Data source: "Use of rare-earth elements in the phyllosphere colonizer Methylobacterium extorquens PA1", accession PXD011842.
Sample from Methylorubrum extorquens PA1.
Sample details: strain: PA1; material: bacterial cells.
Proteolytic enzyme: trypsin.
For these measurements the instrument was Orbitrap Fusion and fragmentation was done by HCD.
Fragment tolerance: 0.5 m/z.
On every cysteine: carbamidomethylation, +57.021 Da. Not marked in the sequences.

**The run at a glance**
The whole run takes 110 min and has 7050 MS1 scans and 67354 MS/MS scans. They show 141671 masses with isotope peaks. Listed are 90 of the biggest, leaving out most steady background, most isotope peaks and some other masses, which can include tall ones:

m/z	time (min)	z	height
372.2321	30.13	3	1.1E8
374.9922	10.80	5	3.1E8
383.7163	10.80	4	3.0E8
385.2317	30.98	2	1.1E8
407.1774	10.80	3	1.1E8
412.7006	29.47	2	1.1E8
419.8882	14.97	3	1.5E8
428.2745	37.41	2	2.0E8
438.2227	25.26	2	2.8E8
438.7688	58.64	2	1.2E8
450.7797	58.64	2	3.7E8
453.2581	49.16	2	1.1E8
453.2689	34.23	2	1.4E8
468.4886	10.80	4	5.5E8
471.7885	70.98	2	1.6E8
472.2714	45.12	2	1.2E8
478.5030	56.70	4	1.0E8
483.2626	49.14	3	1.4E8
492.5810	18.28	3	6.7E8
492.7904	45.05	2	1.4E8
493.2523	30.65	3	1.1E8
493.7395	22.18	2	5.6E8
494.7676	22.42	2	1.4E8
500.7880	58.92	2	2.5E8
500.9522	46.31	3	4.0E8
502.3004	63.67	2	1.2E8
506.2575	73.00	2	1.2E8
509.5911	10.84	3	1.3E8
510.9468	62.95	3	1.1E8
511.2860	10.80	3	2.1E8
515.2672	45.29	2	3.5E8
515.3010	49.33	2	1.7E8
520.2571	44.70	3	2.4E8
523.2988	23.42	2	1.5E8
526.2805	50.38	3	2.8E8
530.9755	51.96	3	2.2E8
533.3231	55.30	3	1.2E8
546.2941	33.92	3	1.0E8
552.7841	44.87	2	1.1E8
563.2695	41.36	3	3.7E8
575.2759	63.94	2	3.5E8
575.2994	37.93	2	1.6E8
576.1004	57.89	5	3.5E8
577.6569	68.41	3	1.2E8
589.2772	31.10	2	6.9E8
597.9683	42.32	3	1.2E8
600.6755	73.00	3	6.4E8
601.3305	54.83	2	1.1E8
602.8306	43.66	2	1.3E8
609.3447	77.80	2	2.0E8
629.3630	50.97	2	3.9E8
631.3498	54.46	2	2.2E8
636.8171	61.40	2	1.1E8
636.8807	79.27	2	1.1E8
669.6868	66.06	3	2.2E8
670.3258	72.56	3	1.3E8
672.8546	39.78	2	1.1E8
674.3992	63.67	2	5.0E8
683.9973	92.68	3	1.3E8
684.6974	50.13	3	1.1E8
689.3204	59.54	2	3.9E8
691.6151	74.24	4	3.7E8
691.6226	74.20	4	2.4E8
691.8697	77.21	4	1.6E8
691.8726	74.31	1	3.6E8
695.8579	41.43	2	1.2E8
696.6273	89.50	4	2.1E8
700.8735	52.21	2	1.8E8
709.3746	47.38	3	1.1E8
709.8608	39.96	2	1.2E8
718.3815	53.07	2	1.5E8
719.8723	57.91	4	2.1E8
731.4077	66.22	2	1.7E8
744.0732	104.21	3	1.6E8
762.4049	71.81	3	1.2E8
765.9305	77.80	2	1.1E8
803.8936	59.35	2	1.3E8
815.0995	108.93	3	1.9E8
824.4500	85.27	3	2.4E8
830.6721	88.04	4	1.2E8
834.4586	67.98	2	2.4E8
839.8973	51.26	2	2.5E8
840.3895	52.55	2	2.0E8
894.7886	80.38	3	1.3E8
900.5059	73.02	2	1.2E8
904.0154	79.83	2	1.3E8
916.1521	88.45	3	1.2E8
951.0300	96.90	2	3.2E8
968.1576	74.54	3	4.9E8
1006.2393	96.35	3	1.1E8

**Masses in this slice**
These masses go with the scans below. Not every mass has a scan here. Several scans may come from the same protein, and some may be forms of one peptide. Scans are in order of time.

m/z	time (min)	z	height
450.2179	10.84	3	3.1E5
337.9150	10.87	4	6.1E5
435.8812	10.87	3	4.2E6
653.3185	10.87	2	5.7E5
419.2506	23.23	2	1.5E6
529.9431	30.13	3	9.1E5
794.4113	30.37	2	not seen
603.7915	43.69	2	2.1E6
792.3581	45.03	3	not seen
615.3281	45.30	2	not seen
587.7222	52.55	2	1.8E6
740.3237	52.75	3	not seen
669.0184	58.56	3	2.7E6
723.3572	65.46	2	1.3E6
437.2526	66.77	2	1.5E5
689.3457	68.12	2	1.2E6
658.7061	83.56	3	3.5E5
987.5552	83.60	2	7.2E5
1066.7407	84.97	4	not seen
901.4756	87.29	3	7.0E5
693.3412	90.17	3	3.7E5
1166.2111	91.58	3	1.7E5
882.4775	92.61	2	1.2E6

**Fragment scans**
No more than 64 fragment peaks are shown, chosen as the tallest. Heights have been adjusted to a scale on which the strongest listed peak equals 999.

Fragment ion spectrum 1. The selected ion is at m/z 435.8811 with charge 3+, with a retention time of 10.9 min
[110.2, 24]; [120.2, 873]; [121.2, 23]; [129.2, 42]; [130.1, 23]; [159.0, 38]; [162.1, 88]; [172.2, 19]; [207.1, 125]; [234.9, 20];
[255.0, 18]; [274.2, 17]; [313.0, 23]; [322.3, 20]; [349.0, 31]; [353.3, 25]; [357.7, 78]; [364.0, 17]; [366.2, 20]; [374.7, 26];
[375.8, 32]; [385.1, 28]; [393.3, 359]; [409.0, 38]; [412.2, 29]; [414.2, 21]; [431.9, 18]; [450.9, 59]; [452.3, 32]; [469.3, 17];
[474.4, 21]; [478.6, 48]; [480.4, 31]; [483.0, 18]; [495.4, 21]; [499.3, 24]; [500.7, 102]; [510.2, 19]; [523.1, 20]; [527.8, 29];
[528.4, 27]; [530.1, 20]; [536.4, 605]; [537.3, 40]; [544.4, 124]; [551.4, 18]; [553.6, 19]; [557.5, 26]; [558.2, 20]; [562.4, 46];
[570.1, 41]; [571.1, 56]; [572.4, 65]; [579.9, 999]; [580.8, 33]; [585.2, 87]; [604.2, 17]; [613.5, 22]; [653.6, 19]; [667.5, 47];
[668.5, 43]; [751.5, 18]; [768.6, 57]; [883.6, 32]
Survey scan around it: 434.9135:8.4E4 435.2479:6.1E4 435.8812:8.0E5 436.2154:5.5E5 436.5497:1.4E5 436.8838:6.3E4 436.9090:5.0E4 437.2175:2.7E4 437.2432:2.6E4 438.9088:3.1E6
Interpretation: FSGNDTGGRRPAA (90%)
Fragment annotation:
y4 414.2
y8++ 393.3
y9++ +D 450.9
y11++ +GN 536.4
y12++ +S 579.9
a2 207.1
imm. F 120.2

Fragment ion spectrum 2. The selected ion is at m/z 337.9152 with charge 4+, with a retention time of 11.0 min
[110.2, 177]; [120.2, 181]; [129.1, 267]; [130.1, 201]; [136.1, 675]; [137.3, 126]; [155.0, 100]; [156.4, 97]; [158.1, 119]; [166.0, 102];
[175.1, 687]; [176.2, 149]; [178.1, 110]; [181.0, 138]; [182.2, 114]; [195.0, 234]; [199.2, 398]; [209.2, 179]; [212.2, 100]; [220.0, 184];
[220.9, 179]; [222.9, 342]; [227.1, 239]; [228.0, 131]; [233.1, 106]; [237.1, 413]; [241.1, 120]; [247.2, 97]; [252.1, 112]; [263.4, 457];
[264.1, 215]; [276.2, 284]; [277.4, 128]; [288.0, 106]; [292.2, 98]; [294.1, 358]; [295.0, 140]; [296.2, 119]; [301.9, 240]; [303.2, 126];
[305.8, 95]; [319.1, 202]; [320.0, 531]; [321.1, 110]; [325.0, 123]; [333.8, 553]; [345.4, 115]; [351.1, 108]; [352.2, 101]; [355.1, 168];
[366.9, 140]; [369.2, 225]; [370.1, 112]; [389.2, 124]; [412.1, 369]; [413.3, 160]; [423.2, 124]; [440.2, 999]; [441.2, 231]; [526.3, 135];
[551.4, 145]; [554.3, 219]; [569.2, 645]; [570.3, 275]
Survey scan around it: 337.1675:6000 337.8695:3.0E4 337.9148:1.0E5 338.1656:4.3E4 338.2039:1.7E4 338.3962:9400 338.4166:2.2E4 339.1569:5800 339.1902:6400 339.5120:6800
Interpretation: VHGPYEPEAGHR (99%)
Fragment annotation:
y1 +R 175.1
y3 +GH 369.2
y4 +A 440.2
y5 +E 569.2
y6+++ +P 222.9
b2 +VH 237.1
b3 +G 294.1
b5 +PY 554.3
y3-H2O 351.1
y4-NH3 423.2
imm. Y 136.1
y4 isotope 441.2
y5 isotope 570.3

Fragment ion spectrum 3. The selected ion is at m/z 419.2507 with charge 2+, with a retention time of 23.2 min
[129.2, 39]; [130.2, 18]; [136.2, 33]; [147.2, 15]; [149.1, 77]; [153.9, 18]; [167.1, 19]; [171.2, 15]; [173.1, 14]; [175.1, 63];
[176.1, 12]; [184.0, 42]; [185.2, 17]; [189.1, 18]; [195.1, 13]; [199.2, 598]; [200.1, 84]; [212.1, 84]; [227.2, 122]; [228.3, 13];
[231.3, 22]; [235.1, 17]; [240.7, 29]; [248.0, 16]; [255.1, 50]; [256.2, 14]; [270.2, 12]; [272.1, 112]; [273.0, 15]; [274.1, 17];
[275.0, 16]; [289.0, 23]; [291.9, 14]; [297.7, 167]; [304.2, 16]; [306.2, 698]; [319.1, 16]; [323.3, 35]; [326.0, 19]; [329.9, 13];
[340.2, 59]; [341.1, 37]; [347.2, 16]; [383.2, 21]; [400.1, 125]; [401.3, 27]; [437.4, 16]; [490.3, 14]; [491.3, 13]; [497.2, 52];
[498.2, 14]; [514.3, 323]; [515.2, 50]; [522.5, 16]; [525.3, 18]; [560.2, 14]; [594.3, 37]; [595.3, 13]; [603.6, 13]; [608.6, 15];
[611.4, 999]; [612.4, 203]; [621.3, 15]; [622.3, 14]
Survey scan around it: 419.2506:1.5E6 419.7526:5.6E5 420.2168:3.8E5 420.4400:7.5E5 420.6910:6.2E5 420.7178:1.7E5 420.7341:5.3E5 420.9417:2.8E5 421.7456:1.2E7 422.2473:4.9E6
Interpretation: LLPNQPR (99%)
Fragment annotation:
y1 +R 175.1
y2 +P 272.1
y3 +Q 400.1
y4 +N 514.3
y5 +P 611.4
b2 +LL 227.2
y2-NH3 255.1
y3-NH3 383.2
y4-NH3 497.2
y5-NH3 594.3
a2 199.2
y5++ or b3-H2O 306.2
y3 isotope 401.3
y4-NH3 isotope 498.2
y4 isotope 515.2
y5-NH3 isotope 595.3
y5 isotope 612.4

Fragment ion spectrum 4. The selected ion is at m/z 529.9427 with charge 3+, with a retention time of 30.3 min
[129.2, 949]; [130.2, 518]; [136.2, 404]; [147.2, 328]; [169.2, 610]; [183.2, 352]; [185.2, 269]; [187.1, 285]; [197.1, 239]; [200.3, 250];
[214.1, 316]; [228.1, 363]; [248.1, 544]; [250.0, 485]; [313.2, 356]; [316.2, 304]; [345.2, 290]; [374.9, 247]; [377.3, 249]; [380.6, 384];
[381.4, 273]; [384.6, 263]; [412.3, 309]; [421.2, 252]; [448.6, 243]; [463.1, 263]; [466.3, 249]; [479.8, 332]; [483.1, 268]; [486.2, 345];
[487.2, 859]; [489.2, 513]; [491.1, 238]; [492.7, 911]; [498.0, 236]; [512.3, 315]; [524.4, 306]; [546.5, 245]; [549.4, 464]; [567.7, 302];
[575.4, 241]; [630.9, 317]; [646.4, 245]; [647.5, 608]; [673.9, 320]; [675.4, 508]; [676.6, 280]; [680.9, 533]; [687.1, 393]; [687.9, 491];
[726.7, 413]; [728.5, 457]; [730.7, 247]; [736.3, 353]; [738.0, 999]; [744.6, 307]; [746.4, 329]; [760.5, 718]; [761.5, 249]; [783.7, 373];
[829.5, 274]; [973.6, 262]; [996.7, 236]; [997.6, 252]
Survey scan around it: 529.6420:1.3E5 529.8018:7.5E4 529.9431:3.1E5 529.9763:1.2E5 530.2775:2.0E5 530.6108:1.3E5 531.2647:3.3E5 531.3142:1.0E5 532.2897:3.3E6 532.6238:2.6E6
Interpretation: VNNYTNVHAVVETK (99%)
Fragment annotation:
y1 +K 147.2
y2 +T 248.1
y3 +E 377.3
y5 +VV 575.4
y6 +A 646.4
y9 +NVH 996.7
y10++ +T 549.4
y11++ +Y 630.9
y11+++ 421.2
y12++ +N 687.9
b2 +VN 214.1
b4 +NY 491.1
b2-NH3 197.1
imm. Y 136.2

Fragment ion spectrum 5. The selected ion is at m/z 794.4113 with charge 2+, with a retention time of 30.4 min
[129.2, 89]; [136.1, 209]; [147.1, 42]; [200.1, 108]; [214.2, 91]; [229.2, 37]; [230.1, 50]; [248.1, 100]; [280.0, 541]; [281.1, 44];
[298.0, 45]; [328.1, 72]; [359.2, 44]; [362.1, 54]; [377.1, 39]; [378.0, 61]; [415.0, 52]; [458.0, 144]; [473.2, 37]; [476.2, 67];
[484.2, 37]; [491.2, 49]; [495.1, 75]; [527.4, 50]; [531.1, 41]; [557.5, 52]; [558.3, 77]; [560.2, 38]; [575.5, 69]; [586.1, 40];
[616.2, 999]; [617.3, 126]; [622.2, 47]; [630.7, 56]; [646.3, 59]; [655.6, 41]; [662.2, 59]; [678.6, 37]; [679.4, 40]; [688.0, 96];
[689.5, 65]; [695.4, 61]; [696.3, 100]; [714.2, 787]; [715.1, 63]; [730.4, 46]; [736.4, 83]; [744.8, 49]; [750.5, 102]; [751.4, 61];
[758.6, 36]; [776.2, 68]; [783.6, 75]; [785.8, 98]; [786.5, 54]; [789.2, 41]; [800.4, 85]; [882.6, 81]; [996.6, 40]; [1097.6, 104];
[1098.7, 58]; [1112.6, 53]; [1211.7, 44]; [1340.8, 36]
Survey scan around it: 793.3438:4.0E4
The same neutral mass as scan 4, at another charge and at about the same time. Shared peaks include that scan's b2, b4, y1, y2, y3, y5, y6 and y12++.
Interpretation: VNNYTNVHAVVETK (99%)
Fragment annotation:
y1 +K 147.1
y2 +T 248.1
y3 +E 377.1
y4 +V 476.2
y5 +V 575.5
y6 +A 646.3
y7 +H 783.6
y8 +V 882.6
y10 +TN 1097.6
y12++ +NY 688.0
b2 +VN 214.2
b3 +N 328.1
b4 +Y 491.2
b10 1112.6
b11 +V 1211.7
b12 +E 1340.8
y1-H2O 129.2
y3-H2O 359.2
y5-NH3 558.3
b4-H2O 473.2
b6-NH3 689.5
parent-H2O++ 785.8
imm. Y 136.1
y10 isotope 1098.7

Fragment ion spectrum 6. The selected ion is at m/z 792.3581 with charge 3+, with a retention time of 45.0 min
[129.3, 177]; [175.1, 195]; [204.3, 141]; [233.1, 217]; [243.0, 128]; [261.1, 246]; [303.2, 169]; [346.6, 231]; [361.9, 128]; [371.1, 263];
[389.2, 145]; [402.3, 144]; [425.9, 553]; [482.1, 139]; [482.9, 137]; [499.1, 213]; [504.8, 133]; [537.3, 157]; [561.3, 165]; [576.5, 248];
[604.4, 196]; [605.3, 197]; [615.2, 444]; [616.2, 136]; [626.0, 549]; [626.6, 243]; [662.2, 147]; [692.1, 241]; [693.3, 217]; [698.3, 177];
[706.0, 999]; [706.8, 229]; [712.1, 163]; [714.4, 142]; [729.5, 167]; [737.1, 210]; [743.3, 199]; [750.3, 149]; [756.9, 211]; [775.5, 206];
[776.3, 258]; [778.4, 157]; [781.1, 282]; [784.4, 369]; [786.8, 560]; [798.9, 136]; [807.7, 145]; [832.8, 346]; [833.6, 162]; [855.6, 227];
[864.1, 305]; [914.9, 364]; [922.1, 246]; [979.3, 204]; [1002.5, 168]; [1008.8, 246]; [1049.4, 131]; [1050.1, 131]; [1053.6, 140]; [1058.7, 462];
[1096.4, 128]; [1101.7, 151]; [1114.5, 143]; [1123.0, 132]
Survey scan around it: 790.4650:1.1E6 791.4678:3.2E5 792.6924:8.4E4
Interpretation: METGDDLTFDERDSAPYTRR (99%)
Fragment annotation:
y1 +R 175.1
y7++ 425.9
y9++ +RD 561.3
y10++ +E 626.0
y12++ +FD 756.9
y13++ +T 807.7
y14++ +L 864.1
y14+++ 576.5
y16++ +DD 979.3
b2 +ME 261.1
b2-H2O 243.0
a2 233.1
b12++ or y18+++ 706.0
parent-H2O+++ 786.8

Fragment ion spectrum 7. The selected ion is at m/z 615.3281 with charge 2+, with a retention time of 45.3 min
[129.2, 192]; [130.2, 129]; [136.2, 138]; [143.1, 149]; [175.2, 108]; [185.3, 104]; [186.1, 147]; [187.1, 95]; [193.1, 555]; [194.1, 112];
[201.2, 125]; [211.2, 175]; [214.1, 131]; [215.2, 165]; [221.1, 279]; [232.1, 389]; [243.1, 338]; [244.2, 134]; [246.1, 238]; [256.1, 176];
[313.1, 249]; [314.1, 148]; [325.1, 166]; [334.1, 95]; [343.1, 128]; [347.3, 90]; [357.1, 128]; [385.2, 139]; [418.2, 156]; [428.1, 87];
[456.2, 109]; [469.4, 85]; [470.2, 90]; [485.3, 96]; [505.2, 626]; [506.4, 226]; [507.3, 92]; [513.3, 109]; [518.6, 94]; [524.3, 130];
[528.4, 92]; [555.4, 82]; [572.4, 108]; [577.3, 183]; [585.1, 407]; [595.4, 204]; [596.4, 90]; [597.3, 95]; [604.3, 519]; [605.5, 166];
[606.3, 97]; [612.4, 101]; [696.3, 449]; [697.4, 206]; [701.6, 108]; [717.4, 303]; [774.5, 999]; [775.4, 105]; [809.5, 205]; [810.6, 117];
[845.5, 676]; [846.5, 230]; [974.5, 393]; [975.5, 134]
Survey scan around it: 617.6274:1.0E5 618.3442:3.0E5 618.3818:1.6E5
Interpretation: AAIEAGLVSADGR (99%)
Fragment annotation:
y1 +R 175.2
y2 +G 232.1
y3 +D 347.3
y4 +A 418.2
y5 +S 505.2
y6 +V 604.3
y7 +L 717.4
y8 +G 774.5
y9 +A 845.5
y10 +E 974.5
b2 +AA 143.1
b3 +I 256.1
b4 +E 385.2
b5 +A 456.2
b6 +G 513.3
y2-H2O 214.1
y2-NH3 215.2
a4 357.1
y5 isotope 506.4
y6 isotope 605.5
y8 isotope 775.4
y9 isotope 846.5
y10 isotope 975.5

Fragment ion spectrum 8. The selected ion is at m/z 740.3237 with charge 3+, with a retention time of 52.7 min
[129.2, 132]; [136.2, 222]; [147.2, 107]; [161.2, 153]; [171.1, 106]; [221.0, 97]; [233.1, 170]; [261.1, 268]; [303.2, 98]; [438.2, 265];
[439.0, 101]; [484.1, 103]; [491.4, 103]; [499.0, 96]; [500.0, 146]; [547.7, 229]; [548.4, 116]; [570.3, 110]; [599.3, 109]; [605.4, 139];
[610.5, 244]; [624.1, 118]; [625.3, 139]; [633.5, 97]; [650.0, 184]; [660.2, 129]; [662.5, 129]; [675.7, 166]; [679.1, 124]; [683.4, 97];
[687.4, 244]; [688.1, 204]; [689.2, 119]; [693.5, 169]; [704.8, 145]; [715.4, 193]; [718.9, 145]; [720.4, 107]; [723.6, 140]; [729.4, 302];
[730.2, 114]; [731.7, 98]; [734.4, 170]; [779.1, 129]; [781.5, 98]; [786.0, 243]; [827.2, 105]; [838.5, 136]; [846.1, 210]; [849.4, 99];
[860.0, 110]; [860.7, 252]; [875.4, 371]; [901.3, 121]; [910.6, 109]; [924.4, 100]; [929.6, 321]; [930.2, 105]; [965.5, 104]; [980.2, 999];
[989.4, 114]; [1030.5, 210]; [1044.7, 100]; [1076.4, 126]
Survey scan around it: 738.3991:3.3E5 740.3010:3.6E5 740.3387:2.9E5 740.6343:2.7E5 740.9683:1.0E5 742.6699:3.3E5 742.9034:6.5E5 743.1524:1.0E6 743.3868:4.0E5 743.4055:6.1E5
Compared with scan 6, the neutral mass is about 156.10 Da lighter. The peaks in common include that scan's b2. Moved by the same mass, divided by the ion's charge: scan 6's y10++ to 547.7 (y9++ here), y12++ to 679.1 (y11++ here), y13++ to 729.4 (y12++ here), y14++ to 786.0 (y13++ here).
Interpretation: METGDDLTFDERDSAPYTR (99%)
Fragment annotation:
y8 965.5
y9++ +E 547.7
y10++ +D 605.4
y11++ +F 679.1
y12++ +T 729.4
y13++ +L 786.0
y16++ +GDD 929.6
y17++ +T 980.2
y18++ +E 1044.7
b2 +ME 261.1
a2 233.1
imm. Y 136.2

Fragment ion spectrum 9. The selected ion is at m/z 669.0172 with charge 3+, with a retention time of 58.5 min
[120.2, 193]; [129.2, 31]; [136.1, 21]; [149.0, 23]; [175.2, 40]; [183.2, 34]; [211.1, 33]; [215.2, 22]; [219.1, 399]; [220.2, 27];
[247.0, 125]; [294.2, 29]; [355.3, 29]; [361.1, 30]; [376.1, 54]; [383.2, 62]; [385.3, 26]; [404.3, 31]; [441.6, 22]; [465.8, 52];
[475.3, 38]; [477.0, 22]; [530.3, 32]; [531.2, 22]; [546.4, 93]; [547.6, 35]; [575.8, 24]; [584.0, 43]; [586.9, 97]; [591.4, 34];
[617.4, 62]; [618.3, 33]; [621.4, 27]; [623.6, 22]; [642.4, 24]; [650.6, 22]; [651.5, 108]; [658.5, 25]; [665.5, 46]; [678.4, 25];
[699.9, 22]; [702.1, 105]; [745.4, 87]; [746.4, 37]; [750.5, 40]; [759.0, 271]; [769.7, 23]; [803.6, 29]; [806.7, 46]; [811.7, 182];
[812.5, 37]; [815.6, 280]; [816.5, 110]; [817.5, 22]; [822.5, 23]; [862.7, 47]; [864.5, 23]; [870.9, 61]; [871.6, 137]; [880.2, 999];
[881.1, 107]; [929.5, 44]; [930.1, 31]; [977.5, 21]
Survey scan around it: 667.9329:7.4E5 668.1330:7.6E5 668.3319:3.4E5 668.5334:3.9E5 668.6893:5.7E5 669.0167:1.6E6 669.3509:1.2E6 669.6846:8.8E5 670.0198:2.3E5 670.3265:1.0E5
Interpretation: FVELNTEIERENGLSVR (99%)
Fragment annotation:
y1 +R 175.2
y3 +SV 361.1
y8++ 465.8
y10++ +IE 586.9
y11++ +E 651.5
y12++ +T 702.1
y13++ +N 759.0
y14++ +L 815.6
y15++ +E 880.2
b2 +FV 247.0
b3 +E 376.1
a2 219.1
imm. F 120.2

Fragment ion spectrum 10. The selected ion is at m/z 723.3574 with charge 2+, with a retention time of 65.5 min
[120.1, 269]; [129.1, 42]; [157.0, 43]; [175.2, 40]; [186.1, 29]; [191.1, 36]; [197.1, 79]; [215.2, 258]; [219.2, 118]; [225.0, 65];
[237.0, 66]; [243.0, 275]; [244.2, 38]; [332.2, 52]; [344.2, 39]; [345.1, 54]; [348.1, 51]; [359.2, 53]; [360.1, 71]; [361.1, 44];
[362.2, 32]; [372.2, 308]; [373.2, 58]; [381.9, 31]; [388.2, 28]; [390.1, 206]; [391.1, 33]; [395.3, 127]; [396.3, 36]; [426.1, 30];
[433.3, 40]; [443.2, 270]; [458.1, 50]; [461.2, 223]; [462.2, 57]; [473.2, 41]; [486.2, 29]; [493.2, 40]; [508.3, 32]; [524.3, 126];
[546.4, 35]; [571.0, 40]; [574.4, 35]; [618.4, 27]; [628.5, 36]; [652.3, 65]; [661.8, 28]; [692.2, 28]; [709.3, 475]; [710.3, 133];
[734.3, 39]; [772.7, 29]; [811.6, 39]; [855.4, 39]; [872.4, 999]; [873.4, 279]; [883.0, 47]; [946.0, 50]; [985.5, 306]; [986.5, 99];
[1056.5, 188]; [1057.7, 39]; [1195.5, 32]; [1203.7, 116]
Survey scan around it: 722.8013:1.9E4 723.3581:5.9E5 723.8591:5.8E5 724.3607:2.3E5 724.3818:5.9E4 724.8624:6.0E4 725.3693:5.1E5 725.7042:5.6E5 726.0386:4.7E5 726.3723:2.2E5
Interpretation: EIFAIYGQEGYR (99%)
Fragment annotation:
y1 +R 175.2
y3 +GY 395.3
y4 +E 524.3
y5 +Q 652.3
y6 +G 709.3
y7 +Y 872.4
y8 +I 985.5
y8++ 493.2
y9 +A 1056.5
y10 +F 1203.7
b2 +EI 243.0
b3 +F 390.1
b4 +A 461.2
b5 +I 574.4
y6-NH3 692.2
y7-NH3 855.4
b2-H2O 225.0
b3-H2O 372.2
b4-H2O 443.2
a2 215.2
a4 433.3
a5 546.4
imm. F 120.1
b3 isotope 391.1
y3 isotope 396.3
b4 isotope 462.2
y6 isotope 710.3
y7 isotope 873.4
y8 isotope 986.5
y9 isotope 1057.7

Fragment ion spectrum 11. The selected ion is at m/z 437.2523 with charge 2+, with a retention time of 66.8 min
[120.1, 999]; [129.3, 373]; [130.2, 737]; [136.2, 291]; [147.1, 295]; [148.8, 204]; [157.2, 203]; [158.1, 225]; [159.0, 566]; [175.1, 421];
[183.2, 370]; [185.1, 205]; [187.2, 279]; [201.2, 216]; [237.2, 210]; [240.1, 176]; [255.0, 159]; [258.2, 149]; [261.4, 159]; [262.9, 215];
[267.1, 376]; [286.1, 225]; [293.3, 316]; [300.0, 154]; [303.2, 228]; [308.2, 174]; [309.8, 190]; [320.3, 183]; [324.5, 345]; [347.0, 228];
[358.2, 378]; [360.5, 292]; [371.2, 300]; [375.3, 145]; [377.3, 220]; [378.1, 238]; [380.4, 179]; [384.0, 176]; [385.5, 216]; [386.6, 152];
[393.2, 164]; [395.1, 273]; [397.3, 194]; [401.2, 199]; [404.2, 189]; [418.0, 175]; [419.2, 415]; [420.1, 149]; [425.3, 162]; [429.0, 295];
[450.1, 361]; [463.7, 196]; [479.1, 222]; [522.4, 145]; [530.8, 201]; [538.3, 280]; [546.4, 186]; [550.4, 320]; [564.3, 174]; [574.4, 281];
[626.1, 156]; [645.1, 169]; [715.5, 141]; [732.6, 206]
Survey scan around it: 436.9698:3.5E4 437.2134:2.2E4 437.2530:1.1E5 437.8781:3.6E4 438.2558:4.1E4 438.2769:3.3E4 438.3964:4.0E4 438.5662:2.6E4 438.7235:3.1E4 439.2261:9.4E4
Interpretation: unknown

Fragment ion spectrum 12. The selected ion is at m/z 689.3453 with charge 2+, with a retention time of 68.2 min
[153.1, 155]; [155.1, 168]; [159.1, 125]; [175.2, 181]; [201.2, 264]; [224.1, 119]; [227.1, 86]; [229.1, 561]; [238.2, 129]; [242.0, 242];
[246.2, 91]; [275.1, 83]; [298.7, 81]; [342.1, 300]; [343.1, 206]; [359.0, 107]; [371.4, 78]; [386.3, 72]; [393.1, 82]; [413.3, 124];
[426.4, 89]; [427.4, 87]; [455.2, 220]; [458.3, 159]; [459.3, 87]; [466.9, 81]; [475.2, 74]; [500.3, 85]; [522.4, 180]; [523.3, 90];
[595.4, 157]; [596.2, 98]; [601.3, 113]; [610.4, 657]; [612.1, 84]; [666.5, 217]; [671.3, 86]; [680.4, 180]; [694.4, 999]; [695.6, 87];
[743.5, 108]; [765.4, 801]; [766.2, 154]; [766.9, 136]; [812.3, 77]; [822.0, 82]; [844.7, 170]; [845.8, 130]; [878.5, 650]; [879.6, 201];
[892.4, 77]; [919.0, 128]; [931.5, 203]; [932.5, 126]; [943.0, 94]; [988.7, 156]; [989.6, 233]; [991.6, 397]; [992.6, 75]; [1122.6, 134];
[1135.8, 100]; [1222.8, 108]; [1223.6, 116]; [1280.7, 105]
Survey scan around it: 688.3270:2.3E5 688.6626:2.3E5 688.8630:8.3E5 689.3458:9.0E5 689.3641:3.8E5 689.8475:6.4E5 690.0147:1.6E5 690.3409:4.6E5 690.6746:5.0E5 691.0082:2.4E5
Interpretation: GTPMLLAGDEFAR (99%)
Fragment annotation:
y1 +R 175.2
y2 +A 246.2
y3 +F 393.1
y4 +E 522.4
y6 +GD 694.4
y7 +A 765.4
y8 +L 878.5
y9 +L 991.6
y10 +M 1122.6
y11++ +P 610.4
b2 +GT 159.1
b5 +PML 500.3
y2-NH3 229.1
b3-H2O 238.2
b6-H2O 595.4
b7-H2O 666.5
parent-H2O++ 680.4
y6 isotope 695.6
y7 isotope 766.2
y8 isotope 879.6
y9 isotope 992.6

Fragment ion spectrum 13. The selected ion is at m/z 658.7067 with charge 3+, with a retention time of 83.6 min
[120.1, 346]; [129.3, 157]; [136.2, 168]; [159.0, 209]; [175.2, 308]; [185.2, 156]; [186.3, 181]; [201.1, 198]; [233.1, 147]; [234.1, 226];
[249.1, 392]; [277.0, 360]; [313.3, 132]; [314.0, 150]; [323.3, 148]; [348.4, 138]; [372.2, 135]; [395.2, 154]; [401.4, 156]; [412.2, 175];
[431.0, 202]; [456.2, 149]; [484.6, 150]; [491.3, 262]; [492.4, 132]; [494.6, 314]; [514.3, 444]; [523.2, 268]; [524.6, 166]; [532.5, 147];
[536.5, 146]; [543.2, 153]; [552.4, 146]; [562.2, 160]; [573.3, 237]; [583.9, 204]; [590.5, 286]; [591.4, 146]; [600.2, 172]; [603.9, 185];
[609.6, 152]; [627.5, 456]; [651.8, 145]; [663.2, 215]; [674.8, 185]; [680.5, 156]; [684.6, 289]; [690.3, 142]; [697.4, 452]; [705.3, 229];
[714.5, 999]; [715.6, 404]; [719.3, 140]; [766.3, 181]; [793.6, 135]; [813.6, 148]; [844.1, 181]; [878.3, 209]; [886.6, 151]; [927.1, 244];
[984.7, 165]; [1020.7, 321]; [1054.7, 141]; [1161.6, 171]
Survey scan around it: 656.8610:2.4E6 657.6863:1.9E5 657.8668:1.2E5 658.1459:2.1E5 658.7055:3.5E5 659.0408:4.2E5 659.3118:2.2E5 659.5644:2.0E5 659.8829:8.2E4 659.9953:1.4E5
Interpretation: YIAQLESGQGNVSIILLR (99%)
Fragment annotation:
y1 +R 175.2
y3 +LL 401.4
y3++ 201.1
y4 +I 514.3
y5 +I 627.5
y6 +S 714.5
y7 +V 813.6
y9 +GN 984.7
b2 +YI 277.0
b11 1161.6
b16++ 844.1
y6-NH3 697.4
a2 249.1
y6 isotope 715.6

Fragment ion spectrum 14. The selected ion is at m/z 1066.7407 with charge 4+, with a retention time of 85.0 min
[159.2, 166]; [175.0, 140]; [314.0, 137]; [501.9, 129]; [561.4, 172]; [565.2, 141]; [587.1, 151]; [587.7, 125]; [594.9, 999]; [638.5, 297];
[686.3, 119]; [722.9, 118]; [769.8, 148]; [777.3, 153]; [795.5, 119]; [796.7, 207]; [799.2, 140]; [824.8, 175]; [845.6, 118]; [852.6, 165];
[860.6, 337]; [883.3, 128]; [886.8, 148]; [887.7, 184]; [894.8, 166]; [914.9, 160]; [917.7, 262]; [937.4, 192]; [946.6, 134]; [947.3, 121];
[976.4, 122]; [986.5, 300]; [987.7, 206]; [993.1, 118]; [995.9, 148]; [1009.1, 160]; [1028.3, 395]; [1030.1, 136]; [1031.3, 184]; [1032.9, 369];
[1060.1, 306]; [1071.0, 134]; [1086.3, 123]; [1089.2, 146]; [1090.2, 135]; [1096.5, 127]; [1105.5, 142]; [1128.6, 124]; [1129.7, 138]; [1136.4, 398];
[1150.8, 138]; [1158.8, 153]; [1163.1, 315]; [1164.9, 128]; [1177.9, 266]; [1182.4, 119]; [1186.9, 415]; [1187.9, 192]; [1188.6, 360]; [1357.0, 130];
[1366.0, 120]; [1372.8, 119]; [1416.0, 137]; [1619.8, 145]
Interpretation: GRFVTGAYDEEFGVKDVTWLTPTGTEMSPENWNDGNSR isolated at M+1 (90%)
Fragment annotation:
y1 +R 175.0
y10 1188.6
y10++ 594.9
y11++ +S 638.5
y17++ 946.6
b5 561.4
b8 +GAY 852.6
b10 +DE 1096.5
b12 +EF 1372.8
b16++ 886.8
b18++ +VT 986.5
b20++ +WL 1136.4
b21++ +T 1186.9
imm. W 159.2

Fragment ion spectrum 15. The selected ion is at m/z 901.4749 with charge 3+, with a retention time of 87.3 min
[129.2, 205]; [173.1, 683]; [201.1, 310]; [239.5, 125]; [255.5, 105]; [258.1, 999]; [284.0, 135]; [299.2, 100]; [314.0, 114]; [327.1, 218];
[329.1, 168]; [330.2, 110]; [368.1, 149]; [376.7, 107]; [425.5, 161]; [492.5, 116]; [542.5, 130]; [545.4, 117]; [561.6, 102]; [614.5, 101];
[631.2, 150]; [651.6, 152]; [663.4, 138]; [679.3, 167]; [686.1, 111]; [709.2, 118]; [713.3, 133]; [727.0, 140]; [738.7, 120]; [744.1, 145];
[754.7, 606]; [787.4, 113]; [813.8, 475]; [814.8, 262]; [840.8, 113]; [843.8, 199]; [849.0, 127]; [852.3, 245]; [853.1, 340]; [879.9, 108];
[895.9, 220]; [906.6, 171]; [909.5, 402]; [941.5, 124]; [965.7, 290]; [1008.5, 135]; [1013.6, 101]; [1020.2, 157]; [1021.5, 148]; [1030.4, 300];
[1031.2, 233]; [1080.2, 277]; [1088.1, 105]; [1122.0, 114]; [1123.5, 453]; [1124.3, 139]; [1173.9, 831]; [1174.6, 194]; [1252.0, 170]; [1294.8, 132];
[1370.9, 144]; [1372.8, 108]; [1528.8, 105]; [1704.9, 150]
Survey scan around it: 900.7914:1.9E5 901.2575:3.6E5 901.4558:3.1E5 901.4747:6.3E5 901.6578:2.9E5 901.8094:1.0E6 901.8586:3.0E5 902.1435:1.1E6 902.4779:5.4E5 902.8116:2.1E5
Interpretation: SLGVTSVELLPVHSFVQDDYLQQK (99%)
Fragment annotation:
y5 679.3
y7 +DD 909.5
y11 1370.9
y11++ 686.1
y12++ +H 754.7
y14++ +PV 852.3
y16++ +LL 965.7
y17++ +E 1030.4
y19++ +SV 1123.5
y20++ +T 1173.9
y22++ +GV 1252.0
b2 +SL 201.1
b3 +G 258.1
b6 +VTS 545.4
a2 173.1
a4 329.1

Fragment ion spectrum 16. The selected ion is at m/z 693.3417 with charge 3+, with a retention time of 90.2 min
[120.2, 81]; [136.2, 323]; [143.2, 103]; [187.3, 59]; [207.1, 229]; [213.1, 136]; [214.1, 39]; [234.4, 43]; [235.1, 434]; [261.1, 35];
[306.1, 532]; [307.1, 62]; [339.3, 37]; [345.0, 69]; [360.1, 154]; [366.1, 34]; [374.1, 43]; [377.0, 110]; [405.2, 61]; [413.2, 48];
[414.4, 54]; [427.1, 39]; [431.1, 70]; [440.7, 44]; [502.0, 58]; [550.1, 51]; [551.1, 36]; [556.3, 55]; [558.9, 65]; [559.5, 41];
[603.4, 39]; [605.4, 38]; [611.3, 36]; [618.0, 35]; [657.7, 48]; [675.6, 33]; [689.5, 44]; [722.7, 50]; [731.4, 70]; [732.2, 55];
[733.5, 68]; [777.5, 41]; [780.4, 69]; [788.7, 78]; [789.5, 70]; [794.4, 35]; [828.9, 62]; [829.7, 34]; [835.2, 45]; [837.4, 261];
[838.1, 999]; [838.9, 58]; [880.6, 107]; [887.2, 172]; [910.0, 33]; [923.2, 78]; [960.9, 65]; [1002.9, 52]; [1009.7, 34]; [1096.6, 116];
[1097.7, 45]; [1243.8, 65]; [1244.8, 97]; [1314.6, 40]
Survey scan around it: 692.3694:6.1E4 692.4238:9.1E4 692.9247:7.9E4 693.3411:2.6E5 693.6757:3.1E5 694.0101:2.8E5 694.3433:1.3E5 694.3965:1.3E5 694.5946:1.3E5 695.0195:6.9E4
Interpretation: YAAVPDFAFSEFKEMVAR (99%)
Fragment annotation:
y5 605.4
y6 +K 733.5
y7 +F 880.6
y8 +E 1009.7
y9 +S 1096.6
y10 +F 1243.8
y11 +A 1314.6
y12++ +F 731.4
y14++ +PD 837.4
y15++ +V 887.2
b2 +YA 235.1
b3 +A 306.1
b4 +V 405.2
a2 207.1
imm. F 120.2
imm. Y 136.2
y9 isotope 1097.7

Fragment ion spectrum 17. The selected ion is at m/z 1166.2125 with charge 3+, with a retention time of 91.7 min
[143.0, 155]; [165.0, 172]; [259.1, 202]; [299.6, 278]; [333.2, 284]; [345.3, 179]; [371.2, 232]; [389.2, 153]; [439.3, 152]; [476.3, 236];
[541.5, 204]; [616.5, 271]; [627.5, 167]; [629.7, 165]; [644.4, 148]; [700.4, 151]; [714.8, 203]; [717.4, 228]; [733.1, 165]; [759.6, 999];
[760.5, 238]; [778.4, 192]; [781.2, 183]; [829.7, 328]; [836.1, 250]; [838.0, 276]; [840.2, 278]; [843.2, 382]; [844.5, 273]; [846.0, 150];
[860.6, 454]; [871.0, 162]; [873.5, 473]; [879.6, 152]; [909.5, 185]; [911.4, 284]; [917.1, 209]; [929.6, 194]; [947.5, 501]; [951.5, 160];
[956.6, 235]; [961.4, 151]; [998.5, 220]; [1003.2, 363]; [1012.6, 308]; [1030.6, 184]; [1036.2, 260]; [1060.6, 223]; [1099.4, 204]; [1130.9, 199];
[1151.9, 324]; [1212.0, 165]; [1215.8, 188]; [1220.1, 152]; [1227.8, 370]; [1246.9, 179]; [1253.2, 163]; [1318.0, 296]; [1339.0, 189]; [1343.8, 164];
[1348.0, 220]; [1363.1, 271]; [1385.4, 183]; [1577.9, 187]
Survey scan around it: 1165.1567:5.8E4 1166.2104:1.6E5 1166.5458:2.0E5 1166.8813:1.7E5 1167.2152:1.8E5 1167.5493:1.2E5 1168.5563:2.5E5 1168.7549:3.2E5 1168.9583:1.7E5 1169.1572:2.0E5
Interpretation: ETSAAQFTGEIDHFSQAVTEGTEISTPGEMGLR (90%)
Fragment annotation:
y3 +GLR 345.3
y4 +M 476.3
y7 +PGE 759.6
y8 +T 860.6
y9 +S 947.5
y10 +I 1060.6
y15 1577.9
b4 389.2
b17++ 911.4
y6-H2O 644.4
b4-H2O 371.2
b7-H2O 717.4
b18-H2O++ 951.5
y18-H2O++ or y9-H2O 929.6
y7 isotope 760.5

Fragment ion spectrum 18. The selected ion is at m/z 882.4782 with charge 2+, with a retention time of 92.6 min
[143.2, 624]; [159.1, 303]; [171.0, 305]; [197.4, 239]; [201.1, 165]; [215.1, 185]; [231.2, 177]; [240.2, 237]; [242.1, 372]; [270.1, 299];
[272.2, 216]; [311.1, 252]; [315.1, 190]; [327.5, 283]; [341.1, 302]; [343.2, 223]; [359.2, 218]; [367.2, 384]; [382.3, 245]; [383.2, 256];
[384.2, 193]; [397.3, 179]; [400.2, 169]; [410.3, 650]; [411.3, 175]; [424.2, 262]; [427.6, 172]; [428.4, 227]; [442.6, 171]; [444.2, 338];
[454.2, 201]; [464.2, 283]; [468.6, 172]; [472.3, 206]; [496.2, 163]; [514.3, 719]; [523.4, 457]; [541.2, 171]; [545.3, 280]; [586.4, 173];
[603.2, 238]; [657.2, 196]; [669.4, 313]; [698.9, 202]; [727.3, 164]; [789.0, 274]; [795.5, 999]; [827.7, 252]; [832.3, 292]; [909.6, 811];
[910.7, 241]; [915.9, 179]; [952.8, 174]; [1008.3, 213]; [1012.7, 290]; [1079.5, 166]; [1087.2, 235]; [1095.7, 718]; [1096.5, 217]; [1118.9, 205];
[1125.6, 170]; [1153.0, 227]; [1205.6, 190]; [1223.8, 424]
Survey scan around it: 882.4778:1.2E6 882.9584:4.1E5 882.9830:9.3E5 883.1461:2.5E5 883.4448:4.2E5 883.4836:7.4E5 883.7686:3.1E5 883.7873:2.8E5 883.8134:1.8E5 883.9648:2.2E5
Interpretation: GLVGTIQWNPALFGYK (99%)
Fragment annotation:
y3 +GYK 367.2
y4 +F 514.3
y7 +PAL 795.5
y8 +N 909.6
y9 +W 1095.7
y10 +Q 1223.8
b2 +GL 171.0
b3 +V 270.1
b4 +G 327.5
b5 +T 428.4
b6 +I 541.2
b7 +Q 669.4
b5-H2O 410.3
b6-H2O 523.4
a2 143.2
a3 242.1
a5 400.2
imm. W 159.1
b5-H2O isotope 411.3
y8 isotope 910.7
y9 isotope 1096.5

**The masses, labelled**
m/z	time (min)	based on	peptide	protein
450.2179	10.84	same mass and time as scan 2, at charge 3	VHGPYEPEAGHR	glgX
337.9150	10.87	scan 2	VHGPYEPEAGHR	glgX
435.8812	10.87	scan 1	FSGNDTGGRRPAA	aroK
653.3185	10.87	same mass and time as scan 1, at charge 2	FSGNDTGGRRPAA	aroK
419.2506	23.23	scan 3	LLPNQPR	glgX
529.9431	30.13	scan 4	VNNYTNVHAVVETK	Quinoprotein dehydrogenase-associated SoxYZ-like carrier (A0AAX3WK80)
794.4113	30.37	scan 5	VNNYTNVHAVVETK	Quinoprotein dehydrogenase-associated SoxYZ-like carrier (A0AAX3WK80)
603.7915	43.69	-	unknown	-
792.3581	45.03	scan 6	METGDDLTFDERDSAPYTRR	glgX
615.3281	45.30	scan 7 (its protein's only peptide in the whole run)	AAIEAGLVSADGR	tly (rests on one peptide)
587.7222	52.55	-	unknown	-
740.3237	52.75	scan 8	METGDDLTFDERDSAPYTR	glgX
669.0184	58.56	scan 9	FVELNTEIERENGLSVR	aroK
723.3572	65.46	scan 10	EIFAIYGQEGYR	aroK
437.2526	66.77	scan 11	unknown	-
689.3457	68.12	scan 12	GTPMLLAGDEFAR	glgX
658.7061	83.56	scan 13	YIAQLESGQGNVSIILLR	aroK
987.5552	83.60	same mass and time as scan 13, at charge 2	YIAQLESGQGNVSIILLR	aroK
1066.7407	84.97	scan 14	GRFVTGAYDEEFGVKDVTWLTPTGTEMSPENWNDGNSR isolated at M+1	glgX
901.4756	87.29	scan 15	SLGVTSVELLPVHSFVQDDYLQQK	glgX
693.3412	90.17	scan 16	YAAVPDFAFSEFKEMVAR	glgX
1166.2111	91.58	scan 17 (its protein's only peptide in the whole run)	ETSAAQFTGEIDHFSQAVTEGTEISTPGEMGLR	Putative oxidoreductase (Tat pathway signal) (A0A2N9AJ30) (rests on one peptide)
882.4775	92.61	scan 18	GLVGTIQWNPALFGYK	glgX

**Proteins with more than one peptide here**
- Scans 1, 9, 10 and 13: 4 peptides of Shikimate kinase (aroK, A0AAX3WNE1, Methylorubrum extorquens). These scans cover residues 43-60, 145-173 and 287-299 of its 299 residues.
- Scans 2, 3, 6, 8, 12, 14, 15, 16 and 18: 9 peptides of Glycogen debranching enzyme (glgX, A0A1S1P9I3, Methylorubrum extorquens). These scans cover residues 91-102, 116-151, 213-236, 256-273, 313-319, 534-546 and 596-633 of its 758 residues.